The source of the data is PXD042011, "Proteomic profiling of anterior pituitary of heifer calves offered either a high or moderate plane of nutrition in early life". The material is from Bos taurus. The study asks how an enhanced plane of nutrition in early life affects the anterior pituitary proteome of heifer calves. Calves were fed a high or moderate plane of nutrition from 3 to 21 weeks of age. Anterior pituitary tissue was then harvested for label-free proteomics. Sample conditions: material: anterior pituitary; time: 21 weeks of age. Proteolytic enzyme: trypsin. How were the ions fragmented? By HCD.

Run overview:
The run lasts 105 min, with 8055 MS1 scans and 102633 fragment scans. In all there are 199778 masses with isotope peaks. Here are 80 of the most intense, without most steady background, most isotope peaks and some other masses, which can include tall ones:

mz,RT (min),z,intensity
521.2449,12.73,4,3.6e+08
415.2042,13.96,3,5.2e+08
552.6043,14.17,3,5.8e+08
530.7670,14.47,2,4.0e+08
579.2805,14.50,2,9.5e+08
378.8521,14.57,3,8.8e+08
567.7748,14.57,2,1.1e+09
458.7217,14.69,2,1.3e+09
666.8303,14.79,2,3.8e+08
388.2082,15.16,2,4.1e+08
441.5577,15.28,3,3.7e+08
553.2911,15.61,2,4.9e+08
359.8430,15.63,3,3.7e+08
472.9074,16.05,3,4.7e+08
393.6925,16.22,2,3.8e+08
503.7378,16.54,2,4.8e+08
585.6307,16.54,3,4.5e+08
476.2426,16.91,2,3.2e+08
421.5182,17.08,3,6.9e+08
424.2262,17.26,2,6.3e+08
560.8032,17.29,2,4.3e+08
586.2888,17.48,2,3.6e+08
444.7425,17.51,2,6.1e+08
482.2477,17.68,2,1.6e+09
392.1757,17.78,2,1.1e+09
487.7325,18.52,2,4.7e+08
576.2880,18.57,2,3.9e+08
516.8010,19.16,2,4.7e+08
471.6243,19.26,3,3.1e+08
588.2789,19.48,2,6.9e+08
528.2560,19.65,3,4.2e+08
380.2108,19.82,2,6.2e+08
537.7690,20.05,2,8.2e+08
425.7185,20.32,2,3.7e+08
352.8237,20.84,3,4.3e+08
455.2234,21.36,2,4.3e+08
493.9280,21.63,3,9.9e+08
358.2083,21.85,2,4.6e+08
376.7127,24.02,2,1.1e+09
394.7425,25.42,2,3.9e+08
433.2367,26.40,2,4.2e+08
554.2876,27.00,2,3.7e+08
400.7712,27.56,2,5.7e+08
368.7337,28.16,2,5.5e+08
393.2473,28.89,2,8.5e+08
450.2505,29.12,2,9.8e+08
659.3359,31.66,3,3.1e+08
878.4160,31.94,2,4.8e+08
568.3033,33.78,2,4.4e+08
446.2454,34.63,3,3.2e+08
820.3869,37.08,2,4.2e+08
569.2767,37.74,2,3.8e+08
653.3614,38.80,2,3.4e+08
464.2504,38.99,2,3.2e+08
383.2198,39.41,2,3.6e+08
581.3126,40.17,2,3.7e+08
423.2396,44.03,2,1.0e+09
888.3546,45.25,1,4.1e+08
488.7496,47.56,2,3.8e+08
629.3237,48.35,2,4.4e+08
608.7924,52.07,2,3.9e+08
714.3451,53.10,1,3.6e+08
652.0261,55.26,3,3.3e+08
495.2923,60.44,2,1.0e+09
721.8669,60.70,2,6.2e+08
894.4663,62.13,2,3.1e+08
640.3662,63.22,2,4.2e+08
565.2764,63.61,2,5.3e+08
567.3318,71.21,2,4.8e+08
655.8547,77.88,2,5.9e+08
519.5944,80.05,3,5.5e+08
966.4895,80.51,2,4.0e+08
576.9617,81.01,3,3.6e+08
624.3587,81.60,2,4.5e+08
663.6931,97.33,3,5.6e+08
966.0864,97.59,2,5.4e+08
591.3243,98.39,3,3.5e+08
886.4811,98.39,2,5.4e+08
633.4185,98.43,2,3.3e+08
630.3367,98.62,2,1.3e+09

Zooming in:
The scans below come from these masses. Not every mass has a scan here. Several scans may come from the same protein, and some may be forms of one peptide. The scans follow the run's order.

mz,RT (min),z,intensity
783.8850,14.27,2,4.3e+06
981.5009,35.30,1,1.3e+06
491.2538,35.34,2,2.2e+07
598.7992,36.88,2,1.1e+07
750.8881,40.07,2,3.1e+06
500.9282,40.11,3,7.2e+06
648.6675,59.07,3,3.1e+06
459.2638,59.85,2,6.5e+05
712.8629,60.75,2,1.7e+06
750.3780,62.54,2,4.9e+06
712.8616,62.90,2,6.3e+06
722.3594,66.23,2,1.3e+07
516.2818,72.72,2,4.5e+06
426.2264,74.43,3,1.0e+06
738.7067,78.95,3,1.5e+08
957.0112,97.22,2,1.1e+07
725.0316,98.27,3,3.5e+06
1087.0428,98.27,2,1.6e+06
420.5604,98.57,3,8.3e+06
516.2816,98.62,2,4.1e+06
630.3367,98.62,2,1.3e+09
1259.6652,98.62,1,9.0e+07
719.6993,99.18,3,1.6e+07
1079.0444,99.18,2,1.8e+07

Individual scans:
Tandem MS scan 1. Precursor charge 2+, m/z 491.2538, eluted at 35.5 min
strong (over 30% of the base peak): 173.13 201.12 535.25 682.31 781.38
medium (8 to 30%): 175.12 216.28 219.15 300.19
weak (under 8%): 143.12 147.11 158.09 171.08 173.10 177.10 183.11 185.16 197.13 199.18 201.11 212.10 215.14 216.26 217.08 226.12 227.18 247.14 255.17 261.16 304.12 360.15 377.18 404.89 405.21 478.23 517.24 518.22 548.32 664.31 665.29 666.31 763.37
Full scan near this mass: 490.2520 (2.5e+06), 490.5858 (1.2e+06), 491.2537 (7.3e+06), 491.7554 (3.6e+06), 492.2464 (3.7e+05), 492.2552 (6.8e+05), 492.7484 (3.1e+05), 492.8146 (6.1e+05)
Potential peptides:
1. SLVFGTSDR | high, 99%
Source protein: Somatotropin (GH1, P01246)
Interpreted peaks: y1-NH3 at 158.09, a2 at 173.13, y1 at 175.12, b2-H2O at 183.11, b2 at 201.12, VF-CO internal at 219.15, VF internal at 247.14, b3 at 300.19, y3-NH3 at 360.15, y3 at 377.18, VFGT internal at 405.21, y4 at 478.23, y5-H2O at 517.24, y5-NH3 at 518.22, y5 at 535.25, y6-H2O at 664.31, y6-NH3 at 665.29, y6 at 682.31, y7-H2O at 763.37, y7 at 781.38

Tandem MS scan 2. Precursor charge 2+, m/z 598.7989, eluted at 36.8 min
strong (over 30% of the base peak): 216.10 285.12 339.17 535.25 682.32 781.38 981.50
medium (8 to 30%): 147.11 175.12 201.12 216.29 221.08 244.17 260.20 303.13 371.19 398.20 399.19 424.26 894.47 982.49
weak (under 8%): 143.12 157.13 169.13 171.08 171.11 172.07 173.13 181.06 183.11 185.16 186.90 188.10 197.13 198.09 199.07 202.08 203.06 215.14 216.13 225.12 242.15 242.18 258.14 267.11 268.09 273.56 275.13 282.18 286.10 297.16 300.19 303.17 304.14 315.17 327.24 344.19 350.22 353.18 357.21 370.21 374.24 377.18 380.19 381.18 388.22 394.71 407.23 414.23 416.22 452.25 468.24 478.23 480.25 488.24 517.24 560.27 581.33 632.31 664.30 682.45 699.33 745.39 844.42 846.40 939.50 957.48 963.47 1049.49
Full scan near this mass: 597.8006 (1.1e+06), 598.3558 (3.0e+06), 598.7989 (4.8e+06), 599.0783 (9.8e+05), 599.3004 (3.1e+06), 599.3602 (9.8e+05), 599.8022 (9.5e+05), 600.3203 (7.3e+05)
Compared with scan 1, the neutral mass is about 215.09 Da heavier. Shared peaks include scan 1's y1, y3, y4, y5, y6 and y7. Moved by the same mass: scan 1's b2 to 416.22 (b4 here).
Potential peptides:
1. TNSLVFGTSDR | high, 99%
Source protein: Somatotropin (GH1, P01246)
Interpreted peaks: SL-CO internal at 173.13, y1 at 175.12, SL-H2O internal at 183.11, a2 at 188.10, b2-H2O at 198.09, b2-NH3 at 199.07, SL internal at 201.12, NS internal at 202.08, SD internal at 203.06, b2 at 216.10, a3 at 275.13, SLV-H2O internal at 282.18, b3-H2O at 285.12, b3-NH3 at 286.10, NSL-H2O internal at 297.16, SLV internal at 300.19, b3 at 303.13, NSL internal at 315.17, y3 at 377.18, a4 at 388.22, b4-H2O at 398.20, b4-NH3 at 399.19, NSLV internal at 414.23, b4 at 416.22, y4 at 478.23, y5-H2O at 517.24, y5 at 535.25, y6 at 682.32, y7 at 781.38, y8 at 894.47, y9 at 981.50

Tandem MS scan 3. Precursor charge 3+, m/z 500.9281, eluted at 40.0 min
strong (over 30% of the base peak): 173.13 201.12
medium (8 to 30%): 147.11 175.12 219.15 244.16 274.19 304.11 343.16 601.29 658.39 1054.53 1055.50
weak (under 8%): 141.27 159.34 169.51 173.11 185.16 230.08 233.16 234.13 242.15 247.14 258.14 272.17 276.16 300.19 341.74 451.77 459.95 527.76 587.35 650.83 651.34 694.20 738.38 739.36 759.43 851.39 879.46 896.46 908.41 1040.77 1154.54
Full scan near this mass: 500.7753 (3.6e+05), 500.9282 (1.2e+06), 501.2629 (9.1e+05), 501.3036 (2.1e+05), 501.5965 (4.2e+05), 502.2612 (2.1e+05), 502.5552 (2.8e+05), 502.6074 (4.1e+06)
Relative to scan 1, the neutral mass is about 519.27 Da heavier. Shared peaks include scan 1's b2 and b3. Moved by the same mass: that scan's y3 to 896.46 (y7 here), y5 to 1054.53 (y9 here).
Potential peptides:
1. SLVFGTSDRVYEK | high, 99%
Source protein: Somatotropin (GH1, P01246)
Interpreted peaks: y1 at 147.11, a2 at 173.13, b2 at 201.12, VF-CO internal at 219.15, VF internal at 247.14, y2-H2O at 258.14, y2 at 276.16, b3 at 300.19, TSD internal at 304.11, y9++ at 527.76, y10++ at 601.29, y11++ at 650.83, y7 at 896.46, y9 at 1054.53

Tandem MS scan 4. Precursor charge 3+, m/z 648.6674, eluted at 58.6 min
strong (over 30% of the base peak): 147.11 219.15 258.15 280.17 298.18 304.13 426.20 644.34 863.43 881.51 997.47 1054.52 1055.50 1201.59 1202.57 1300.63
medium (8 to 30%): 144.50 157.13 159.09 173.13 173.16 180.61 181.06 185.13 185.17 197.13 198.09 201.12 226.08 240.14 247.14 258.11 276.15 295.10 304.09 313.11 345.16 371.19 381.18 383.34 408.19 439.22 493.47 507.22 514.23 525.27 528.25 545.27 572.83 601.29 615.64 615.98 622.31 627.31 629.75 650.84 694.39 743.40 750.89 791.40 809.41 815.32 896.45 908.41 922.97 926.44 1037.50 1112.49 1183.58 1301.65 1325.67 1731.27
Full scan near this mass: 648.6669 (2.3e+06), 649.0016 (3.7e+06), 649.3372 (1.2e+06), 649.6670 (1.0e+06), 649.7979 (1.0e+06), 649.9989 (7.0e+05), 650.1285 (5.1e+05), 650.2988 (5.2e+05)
Against scan 3, the neutral mass is about 443.22 Da heavier. Shared peaks include scan 3's y1, y2, y7, y9, y10++ and y11++. Shifted by that mass: that scan's b2 to 644.34 (b6 here), b3 to 743.40 (b7 here).
Potential peptides:
1. VFT[Dehydrated]NSLVFGTSDRVYEK | medium, 80%
2. VFTNS[Dehydrated]LVFGTSDRVYEK | very low, 5%
Source protein: Somatotropin (GH1, P01246)
Interpreted peaks for the leading candidate: y1 at 147.11, a2 at 219.15, b2 at 247.14, y2-H2O at 258.15, y2 at 276.15, FT[Dehydrated]N internal at 345.16, y3 at 439.22, b5-NH3 at 514.23, y10++ at 601.29, y16+++ at 615.64, b6-NH3 at 627.31, b6 at 644.34, y11++ at 650.84, y5 at 694.39, b7 at 743.40, y13++ at 750.89, y6-H2O at 791.40, y6 at 809.41, y7 at 896.45, y16++ at 922.97, y9-NH3 at 1037.50, y9 at 1054.52, y10-H2O at 1183.58, y10 at 1201.59, y11 at 1300.63

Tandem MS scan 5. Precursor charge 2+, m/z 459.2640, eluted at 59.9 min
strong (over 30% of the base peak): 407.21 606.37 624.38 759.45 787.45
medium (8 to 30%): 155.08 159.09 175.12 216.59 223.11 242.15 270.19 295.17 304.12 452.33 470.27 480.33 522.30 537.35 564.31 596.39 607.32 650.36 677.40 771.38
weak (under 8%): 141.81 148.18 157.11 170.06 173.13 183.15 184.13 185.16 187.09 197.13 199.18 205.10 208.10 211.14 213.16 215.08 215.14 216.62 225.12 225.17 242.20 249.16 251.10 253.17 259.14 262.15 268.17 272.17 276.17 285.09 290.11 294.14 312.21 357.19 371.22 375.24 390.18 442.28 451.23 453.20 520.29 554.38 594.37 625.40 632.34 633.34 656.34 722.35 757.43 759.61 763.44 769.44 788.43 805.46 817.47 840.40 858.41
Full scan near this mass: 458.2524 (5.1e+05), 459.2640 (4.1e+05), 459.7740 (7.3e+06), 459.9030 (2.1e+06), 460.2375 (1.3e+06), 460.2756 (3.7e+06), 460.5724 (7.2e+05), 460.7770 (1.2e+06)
Potential peptides:
1. GPLQFLSR | fairly high, 85%
Source protein: Somatotropin (GH1, P01246)
Interpreted peaks: b2 at 155.08, y1-H2O at 157.11, y1 at 175.12, y2 at 262.15, b3 at 268.17, y3 at 375.24, y4 at 522.30, y5-NH3 at 633.34, y5 at 650.36, y6 at 763.44

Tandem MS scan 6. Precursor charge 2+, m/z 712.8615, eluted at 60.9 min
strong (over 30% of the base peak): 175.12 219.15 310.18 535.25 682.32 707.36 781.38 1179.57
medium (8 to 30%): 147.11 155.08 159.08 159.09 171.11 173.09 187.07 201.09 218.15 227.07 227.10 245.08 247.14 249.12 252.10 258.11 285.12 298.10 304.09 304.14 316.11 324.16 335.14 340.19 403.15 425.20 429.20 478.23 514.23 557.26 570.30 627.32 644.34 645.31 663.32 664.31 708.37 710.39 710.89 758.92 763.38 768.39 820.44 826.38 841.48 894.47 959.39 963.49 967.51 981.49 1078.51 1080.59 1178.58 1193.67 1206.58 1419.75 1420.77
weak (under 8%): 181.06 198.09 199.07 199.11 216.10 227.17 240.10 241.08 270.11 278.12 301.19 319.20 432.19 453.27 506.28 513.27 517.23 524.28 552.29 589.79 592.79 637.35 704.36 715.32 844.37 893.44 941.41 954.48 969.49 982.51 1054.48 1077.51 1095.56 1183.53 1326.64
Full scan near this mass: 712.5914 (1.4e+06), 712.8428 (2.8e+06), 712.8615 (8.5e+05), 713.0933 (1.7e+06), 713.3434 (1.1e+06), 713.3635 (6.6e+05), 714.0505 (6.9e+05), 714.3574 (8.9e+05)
Compared with scan 2, the neutral mass is about 228.13 Da heavier. The peaks in common include that scan's y1, y4, y5, y6, y7, y8 and y9. Shifted by that mass: scan 2's b4 to 644.34 (b6 here).
Potential peptides:
1. VFT[Dehydrated]NSLVFGTSDR | fairly high, 90%
Source protein: Somatotropin (GH1, P01246)
Interpreted peaks: y1 at 175.12, a2 at 219.15, b2 at 247.14, T[Dehydrated]NS internal at 285.12, y4 at 478.23, b5-NH3 at 514.23, y5-H2O at 517.23, y5 at 535.25, y11++ at 589.79, b6-NH3 at 627.32, b6 at 644.34, y12++ at 663.32, y6-H2O at 664.31, y6 at 682.32, parent-NH3++ at 704.36, y7-H2O at 763.38, y7 at 781.38, y8 at 894.47, y9-H2O at 963.49, y9 at 981.49, y10-NH3 at 1078.51, y10 at 1095.56, y11 at 1178.58

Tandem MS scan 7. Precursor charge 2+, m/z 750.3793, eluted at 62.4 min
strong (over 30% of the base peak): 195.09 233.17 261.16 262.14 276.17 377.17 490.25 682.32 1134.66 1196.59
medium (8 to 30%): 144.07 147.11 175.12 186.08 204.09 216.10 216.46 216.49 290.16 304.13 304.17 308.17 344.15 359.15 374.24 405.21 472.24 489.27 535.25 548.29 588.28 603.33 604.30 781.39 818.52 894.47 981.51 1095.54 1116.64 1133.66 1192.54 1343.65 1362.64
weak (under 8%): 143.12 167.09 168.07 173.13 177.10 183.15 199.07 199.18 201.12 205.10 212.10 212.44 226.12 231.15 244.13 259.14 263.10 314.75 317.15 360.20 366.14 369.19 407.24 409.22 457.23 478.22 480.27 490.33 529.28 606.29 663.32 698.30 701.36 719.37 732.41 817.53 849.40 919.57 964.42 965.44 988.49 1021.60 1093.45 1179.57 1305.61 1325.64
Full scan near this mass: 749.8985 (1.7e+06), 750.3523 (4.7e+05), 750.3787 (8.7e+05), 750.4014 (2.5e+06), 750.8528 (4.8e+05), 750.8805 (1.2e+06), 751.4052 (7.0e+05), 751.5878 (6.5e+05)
Compared with scan 6, this peptide measures about 75.04 Da heavier. Shared peaks include scan 6's y1, y4, y5, y6, y7, y8, y9 and y10. Moved by the same mass: that scan's b6 to 719.37.
Potential peptides:
1. [Carbamidomethyl]-VFTNSLVFGTSDR | medium, 80%
Source protein: Somatotropin (GH1, P01246), if the peptide is right
Interpreted peaks: y1 at 175.12, a2 at 276.17, b2 at 304.17, b3 at 405.21, y4 at 478.22, y5 at 535.25, b5-H2O at 588.28, b5 at 606.29, y12-H2O++ at 663.32, y6 at 682.32, b6-H2O at 701.36, b6 at 719.37, y7 at 781.39, y8 at 894.47, y9 at 981.51, y10 at 1095.54, y11-NH3 at 1179.57, y11 at 1196.59, b12 at 1325.64, y12 at 1343.65

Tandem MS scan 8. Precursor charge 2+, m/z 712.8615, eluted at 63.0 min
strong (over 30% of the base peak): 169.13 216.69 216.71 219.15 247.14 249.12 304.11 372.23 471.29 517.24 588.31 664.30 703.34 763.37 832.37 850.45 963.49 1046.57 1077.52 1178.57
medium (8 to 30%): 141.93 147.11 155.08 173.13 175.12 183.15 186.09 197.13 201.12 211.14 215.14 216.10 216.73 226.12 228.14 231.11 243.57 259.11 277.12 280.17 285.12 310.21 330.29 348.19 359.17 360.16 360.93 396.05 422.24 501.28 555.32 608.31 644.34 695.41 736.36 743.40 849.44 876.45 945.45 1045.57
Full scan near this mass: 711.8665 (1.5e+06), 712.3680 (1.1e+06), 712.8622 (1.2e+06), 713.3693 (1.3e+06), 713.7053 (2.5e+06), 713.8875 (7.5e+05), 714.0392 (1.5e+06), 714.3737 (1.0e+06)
Potential peptides:
1. VFTNSLVFGTSD[Dehydrated]R | low, 50%
2. VFTNSLVFGTS[Dehydrated]DR | very low, 35%
3. VFTNSLVFGT[Dehydrated]SDR | very low, 5%
Source protein: Somatotropin (GH1, P01246)
Interpreted peaks for the leading candidate: y1 at 175.12, a2 at 219.15, b2 at 247.14, b3 at 348.19, y3 at 359.17, y5 at 517.24, b6-H2O at 644.34, y6 at 664.30, b7-H2O at 743.40, y7 at 763.37, y8 at 876.45, y9 at 963.49, y10 at 1077.52, y11 at 1178.57

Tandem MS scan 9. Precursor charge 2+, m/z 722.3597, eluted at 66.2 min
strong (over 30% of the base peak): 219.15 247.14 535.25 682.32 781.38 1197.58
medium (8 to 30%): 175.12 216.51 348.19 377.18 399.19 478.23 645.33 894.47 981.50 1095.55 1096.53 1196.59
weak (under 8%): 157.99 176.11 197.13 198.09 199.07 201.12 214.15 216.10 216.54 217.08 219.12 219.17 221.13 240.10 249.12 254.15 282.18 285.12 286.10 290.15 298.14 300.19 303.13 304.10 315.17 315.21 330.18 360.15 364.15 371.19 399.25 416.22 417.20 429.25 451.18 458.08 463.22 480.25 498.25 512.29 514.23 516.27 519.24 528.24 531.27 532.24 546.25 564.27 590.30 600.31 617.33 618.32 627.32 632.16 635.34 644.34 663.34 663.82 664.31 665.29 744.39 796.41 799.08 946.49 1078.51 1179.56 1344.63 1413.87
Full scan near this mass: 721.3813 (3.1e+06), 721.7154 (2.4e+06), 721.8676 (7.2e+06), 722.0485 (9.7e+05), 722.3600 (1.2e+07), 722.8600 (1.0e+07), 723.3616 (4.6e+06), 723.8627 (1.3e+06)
Against scan 6, this peptide measures about 19.00 Da heavier. The peaks in common include that scan's b2, y1, y4, y5, y6, y7, y8 and y9. Moved by the same mass: scan 6's b6 to 663.34, y11 to 1197.58.
Potential peptides:
1. VFTN[Deamidated]SLVFGTSDR | high, 99%
Source protein: Somatotropin (GH1, P01246)
Interpreted peaks: y1 at 175.12, TN[Deamidated]-H2O internal at 199.07, SL internal at 201.12, TN[Deamidated] internal at 217.08, a2 at 219.15, FT-CO internal at 221.13, b2 at 247.14, FT internal at 249.12, SLV-H2O internal at 282.18, y2 at 290.15, SLV internal at 300.19, b3-H2O at 330.18, b3 at 348.19, y3-NH3 at 360.15, FTN[Deamidated] internal at 364.15, y3 at 377.18, FTN[Deamidated]S internal at 451.18, b4 at 463.22, y4 at 478.23, b5-H2O at 532.24, y5 at 535.25, a6 at 635.34, b6-H2O at 645.33, b6 at 663.34, y12-H2O++ at 663.82, y6-H2O at 664.31, y6-NH3 at 665.29, y6 at 682.32, b7-H2O at 744.39, y7 at 781.38, y8 at 894.47, y9 at 981.50, y10-H2O at 1078.51, y10 at 1096.53, y11-H2O at 1179.56, y11 at 1197.58, y12 at 1344.63

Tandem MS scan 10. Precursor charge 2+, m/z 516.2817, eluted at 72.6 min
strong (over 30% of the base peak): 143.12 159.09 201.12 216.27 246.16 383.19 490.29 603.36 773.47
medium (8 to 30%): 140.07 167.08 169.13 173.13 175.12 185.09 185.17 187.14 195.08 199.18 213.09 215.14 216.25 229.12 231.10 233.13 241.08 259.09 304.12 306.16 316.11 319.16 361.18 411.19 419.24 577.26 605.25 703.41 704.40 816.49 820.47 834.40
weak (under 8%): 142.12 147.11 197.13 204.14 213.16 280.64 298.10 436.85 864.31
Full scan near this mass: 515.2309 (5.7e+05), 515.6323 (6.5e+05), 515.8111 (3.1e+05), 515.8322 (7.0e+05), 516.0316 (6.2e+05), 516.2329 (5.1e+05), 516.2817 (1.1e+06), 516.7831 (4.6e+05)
Potential peptides:
1. EEGILALMR | high, 99%
Source protein: Somatotropin (GH1, P01246)
Interpreted peaks: y1 at 175.12, a2 at 231.10, b2-H2O at 241.08, b2 at 259.09, b3-H2O at 298.10, y2 at 306.16, b3 at 316.11, b4-H2O at 411.19, y3 at 419.24, y4 at 490.29, y5 at 603.36, y7 at 773.47

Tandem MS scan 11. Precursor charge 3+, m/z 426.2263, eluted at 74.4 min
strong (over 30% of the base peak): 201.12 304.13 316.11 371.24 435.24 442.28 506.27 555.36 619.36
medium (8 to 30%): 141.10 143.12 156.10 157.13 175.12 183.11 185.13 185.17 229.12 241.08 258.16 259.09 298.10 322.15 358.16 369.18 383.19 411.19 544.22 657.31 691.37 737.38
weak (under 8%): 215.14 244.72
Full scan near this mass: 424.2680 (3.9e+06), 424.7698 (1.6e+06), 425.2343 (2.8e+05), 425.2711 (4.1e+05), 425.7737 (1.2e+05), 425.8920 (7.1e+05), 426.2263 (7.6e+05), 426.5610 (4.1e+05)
Potential peptides:
1. DLEEGILALM[Oxidation]R via the M+1 peak | high, 99%
Source protein: Somatotropin (GH1, P01246)
Interpreted peaks: LA-CO internal at 157.13, y1 at 175.12, LA internal at 185.13, a2 at 201.12, b2 at 229.12, EE-H2O internal at 241.08, y2-CH4SO at 258.16, EE internal at 259.09, EEG-H2O internal at 298.10, EEG internal at 316.11, y2 at 322.15, b3 at 358.16, y3-CH4SO at 371.24, y3 at 435.24, y4-CH4SO at 442.28, y4 at 506.27, b5 at 544.22, y5-CH4SO at 555.36, y5 at 619.36, b6 at 657.31

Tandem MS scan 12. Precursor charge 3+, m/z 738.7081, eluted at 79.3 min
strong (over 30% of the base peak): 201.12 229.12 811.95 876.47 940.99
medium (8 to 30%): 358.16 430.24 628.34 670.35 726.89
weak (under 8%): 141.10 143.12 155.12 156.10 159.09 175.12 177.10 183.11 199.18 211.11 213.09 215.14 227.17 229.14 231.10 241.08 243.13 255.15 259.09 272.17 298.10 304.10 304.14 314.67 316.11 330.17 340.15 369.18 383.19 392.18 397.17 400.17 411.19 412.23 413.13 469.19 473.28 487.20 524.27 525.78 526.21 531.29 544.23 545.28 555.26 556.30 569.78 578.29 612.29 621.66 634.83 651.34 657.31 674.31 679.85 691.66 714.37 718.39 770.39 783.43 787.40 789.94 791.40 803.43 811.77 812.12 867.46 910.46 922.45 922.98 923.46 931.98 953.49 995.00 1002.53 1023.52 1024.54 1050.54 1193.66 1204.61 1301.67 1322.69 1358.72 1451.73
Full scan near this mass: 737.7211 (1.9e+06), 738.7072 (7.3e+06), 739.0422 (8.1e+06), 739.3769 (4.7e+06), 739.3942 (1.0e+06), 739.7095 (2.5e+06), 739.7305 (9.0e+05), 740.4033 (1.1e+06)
Potential peptides: none found

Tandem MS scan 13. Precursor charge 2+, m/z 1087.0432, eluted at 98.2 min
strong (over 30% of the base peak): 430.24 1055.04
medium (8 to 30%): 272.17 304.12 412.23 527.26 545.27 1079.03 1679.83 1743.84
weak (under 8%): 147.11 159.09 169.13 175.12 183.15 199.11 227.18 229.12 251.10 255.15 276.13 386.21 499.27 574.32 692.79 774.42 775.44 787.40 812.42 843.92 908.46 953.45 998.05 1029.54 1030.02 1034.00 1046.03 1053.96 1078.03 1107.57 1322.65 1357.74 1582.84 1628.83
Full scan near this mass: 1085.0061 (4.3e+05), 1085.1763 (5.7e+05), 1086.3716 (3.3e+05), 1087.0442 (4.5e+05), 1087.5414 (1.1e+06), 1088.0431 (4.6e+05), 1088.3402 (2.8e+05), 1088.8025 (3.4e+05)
Potential peptides:
1. DLEEGILALM[Oxidation]RELEDGTPR | fairly high, 90%
Source protein: Somatotropin (GH1, P01246)
Interpreted peaks: y1 at 175.12, TP internal at 199.11, IL internal at 227.18, b2 at 229.12, y2-NH3 at 255.15, y2 at 272.17, y4-H2O at 412.23, y4 at 430.24, y5-H2O at 527.26, y5 at 545.27, y7 at 787.40, y16++ at 908.46, y18++ at 1029.54, parent-CH4SO++ at 1055.04, parent-H2O++ at 1078.03, b14 at 1628.83, b15 at 1743.84

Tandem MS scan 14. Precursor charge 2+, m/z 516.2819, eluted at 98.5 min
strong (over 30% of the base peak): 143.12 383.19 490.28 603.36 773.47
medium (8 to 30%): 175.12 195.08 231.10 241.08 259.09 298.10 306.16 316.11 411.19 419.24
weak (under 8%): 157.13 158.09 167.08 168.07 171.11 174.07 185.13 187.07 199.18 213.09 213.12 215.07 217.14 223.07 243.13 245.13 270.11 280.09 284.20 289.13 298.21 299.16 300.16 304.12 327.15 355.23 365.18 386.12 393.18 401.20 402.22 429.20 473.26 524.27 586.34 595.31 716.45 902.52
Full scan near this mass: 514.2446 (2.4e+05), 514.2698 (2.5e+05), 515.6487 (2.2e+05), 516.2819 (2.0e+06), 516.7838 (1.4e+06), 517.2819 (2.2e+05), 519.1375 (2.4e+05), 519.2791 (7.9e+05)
Same precursor as scan 10, but 26 min later. Recurring here: scan 10's b2, b3, y1, y2, y3, y4, y5 and y7.
Potential peptides:
1. EEGILALMR | high, 99%
Source protein: Somatotropin (GH1, P01246)
Interpreted peaks: GI-CO internal at 143.12, LA-CO internal at 157.13, y1-NH3 at 158.09, GI internal at 171.11, y1 at 175.12, LA internal at 185.13, EG internal at 187.07, LM-CO internal at 217.14, a2 at 231.10, b2-H2O at 241.08, LM internal at 245.13, b2 at 259.09, GIL internal at 284.20, y2-NH3 at 289.13, b3-H2O at 298.10, ILA internal at 298.21, EGI internal at 300.16, y2 at 306.16, b3 at 316.11, GILA internal at 355.23, a4 at 401.20, y3-NH3 at 402.22, b4-H2O at 411.19, y3 at 419.24, b4 at 429.20, y4-NH3 at 473.26, y4 at 490.28, b5-H2O at 524.27, y5-NH3 at 586.34, b6-H2O at 595.31, y5 at 603.36, y6 at 716.45, y7 at 773.47, y8 at 902.52

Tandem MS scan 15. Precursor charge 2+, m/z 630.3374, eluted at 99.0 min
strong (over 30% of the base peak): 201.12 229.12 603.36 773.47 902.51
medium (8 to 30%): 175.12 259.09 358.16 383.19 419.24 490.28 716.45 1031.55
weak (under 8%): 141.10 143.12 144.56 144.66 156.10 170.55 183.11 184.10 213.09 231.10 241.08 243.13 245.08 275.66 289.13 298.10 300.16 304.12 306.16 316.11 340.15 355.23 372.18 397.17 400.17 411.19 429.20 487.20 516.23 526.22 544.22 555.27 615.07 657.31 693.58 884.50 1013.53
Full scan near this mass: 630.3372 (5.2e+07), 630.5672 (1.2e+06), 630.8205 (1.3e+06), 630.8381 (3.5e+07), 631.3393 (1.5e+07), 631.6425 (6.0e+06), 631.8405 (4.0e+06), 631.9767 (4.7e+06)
Against scan 14, the neutral mass is about 228.11 Da heavier. The two peak together, so the shorter may have broken off the longer in the ion source. Shared peaks include that scan's y1, y2, y3, y4, y5, y6, y7 and y8. Shifted by that mass: that scan's b2 to 487.20 (b4 here), b3 to 544.22 (b5 here), b4 to 657.31 (b6 here).
Potential peptides:
1. DLEEGILALMR | high, 99%
Source protein: Somatotropin (GH1, P01246)
Interpreted peaks: y1 at 175.12, a2 at 201.12, b2 at 229.12, EE-CO internal at 231.10, EE-H2O internal at 241.08, LE internal at 243.13, EE internal at 259.09, y2-NH3 at 289.13, EEG-H2O internal at 298.10, EGI internal at 300.16, y2 at 306.16, EEG internal at 316.11, b3-H2O at 340.15, GILA internal at 355.23, b3 at 358.16, LEE internal at 372.18, y3 at 419.24, b4 at 487.20, y4 at 490.28, a5 at 516.23, b5-H2O at 526.22, b5 at 544.22, y5 at 603.36, b6 at 657.31, y6 at 716.45, y7 at 773.47, y8-H2O at 884.50, y8 at 902.51, y9 at 1031.55

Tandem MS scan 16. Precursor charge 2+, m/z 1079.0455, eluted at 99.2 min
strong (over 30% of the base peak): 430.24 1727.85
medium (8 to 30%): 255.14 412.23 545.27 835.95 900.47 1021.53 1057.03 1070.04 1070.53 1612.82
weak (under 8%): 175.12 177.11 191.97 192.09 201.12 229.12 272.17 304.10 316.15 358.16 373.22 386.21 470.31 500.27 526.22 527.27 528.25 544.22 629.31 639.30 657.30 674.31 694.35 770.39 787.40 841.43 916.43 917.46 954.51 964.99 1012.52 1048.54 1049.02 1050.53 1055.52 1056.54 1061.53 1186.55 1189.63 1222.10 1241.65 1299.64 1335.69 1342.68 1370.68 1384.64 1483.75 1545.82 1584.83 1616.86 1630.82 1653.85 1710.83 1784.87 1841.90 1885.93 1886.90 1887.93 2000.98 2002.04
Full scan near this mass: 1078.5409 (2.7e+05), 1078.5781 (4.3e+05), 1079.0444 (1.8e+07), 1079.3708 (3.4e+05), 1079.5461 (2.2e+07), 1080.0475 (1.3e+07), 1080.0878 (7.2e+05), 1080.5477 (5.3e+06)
Against scan 13, this peptide measures about 16.00 Da lighter. Recurring here: that scan's b2, y1, y2, y4, y5 and y7. Shifted by that mass, divided by the ion's charge: that scan's b14 to 1612.82, b15 to 1727.85, y16++ to 900.47, y18++ to 1021.53.
Potential peptides:
1. DLEEGILALMRELEDGTPR | high, 99%
Source protein: Somatotropin (GH1, P01246)
Interpreted peaks: y1 at 175.12, a2 at 201.12, b2 at 229.12, y2-NH3 at 255.14, y2 at 272.17, b3 at 358.16, y3 at 373.22, y4-H2O at 412.23, y4 at 430.24, b5-H2O at 526.22, b5 at 544.22, y5 at 545.27, a6 at 629.31, b6-H2O at 639.30, b6 at 657.30, y6 at 674.31, y12++ at 694.35, b7 at 770.39, y7 at 787.40, y15++ at 835.95, b8 at 841.43, y16++ at 900.47, y8 at 916.43, b9 at 954.51, y17++ at 964.99, y18-H2O++ at 1012.52, y18++ at 1021.53, y9-NH3 at 1055.52, parent-H2O++ at 1070.04, parent-NH3++ at 1070.53, y10-NH3 at 1186.55, b11 at 1241.65, y11-NH3 at 1299.64, b12 at 1370.68, a14 at 1584.83, b14 at 1612.82, y15-NH3 at 1653.85, b15-NH3 at 1710.83, b15 at 1727.85, b16 at 1784.87, b17 at 1885.93

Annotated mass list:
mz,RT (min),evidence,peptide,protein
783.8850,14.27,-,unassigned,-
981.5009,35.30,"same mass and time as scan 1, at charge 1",SLVFGTSDR,GH1
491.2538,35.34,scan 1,SLVFGTSDR,GH1
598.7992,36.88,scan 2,TNSLVFGTSDR,GH1
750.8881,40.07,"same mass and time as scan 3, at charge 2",SLVFGTSDRVYEK,GH1
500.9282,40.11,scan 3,SLVFGTSDRVYEK,GH1
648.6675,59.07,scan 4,VFT[Dehydrated]NSLVFGTSDRVYEK (site uncertain),GH1
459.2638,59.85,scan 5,GPLQFLSR,GH1
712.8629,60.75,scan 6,VFT[Dehydrated]NSLVFGTSDR,GH1
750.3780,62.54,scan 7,[Carbamidomethyl]-VFTNSLVFGTSDR (uncertain),"GH1, if the peptide is right"
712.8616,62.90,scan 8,VFTNSLVFGTSD[Dehydrated]R (site uncertain),GH1
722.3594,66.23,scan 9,VFTN[Deamidated]SLVFGTSDR,GH1
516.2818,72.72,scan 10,EEGILALMR,GH1
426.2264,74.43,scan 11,DLEEGILALM[Oxidation]R via the M+1 peak,GH1
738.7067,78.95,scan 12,unassigned,-
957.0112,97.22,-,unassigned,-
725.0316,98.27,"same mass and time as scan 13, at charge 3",DLEEGILALM[Oxidation]RELEDGTPR,GH1
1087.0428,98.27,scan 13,DLEEGILALM[Oxidation]RELEDGTPR,GH1
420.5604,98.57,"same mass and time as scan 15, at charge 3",DLEEGILALMR,GH1
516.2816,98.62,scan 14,EEGILALMR,GH1
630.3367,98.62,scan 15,DLEEGILALMR,GH1
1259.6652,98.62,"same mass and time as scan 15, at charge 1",DLEEGILALMR,GH1
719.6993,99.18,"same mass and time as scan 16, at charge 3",DLEEGILALMRELEDGTPR,GH1
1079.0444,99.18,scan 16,DLEEGILALMRELEDGTPR,GH1

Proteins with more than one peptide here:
- Scans 1, 2, 3, 4, 5, 6, 8, 9, 10, 11, 13, 14, 15 and 16: 9 peptides of Somatotropin (GH1, P01246). These scans cover residues 114-138 and 141-159 of its 217 residues. Scan 7 may belong here too.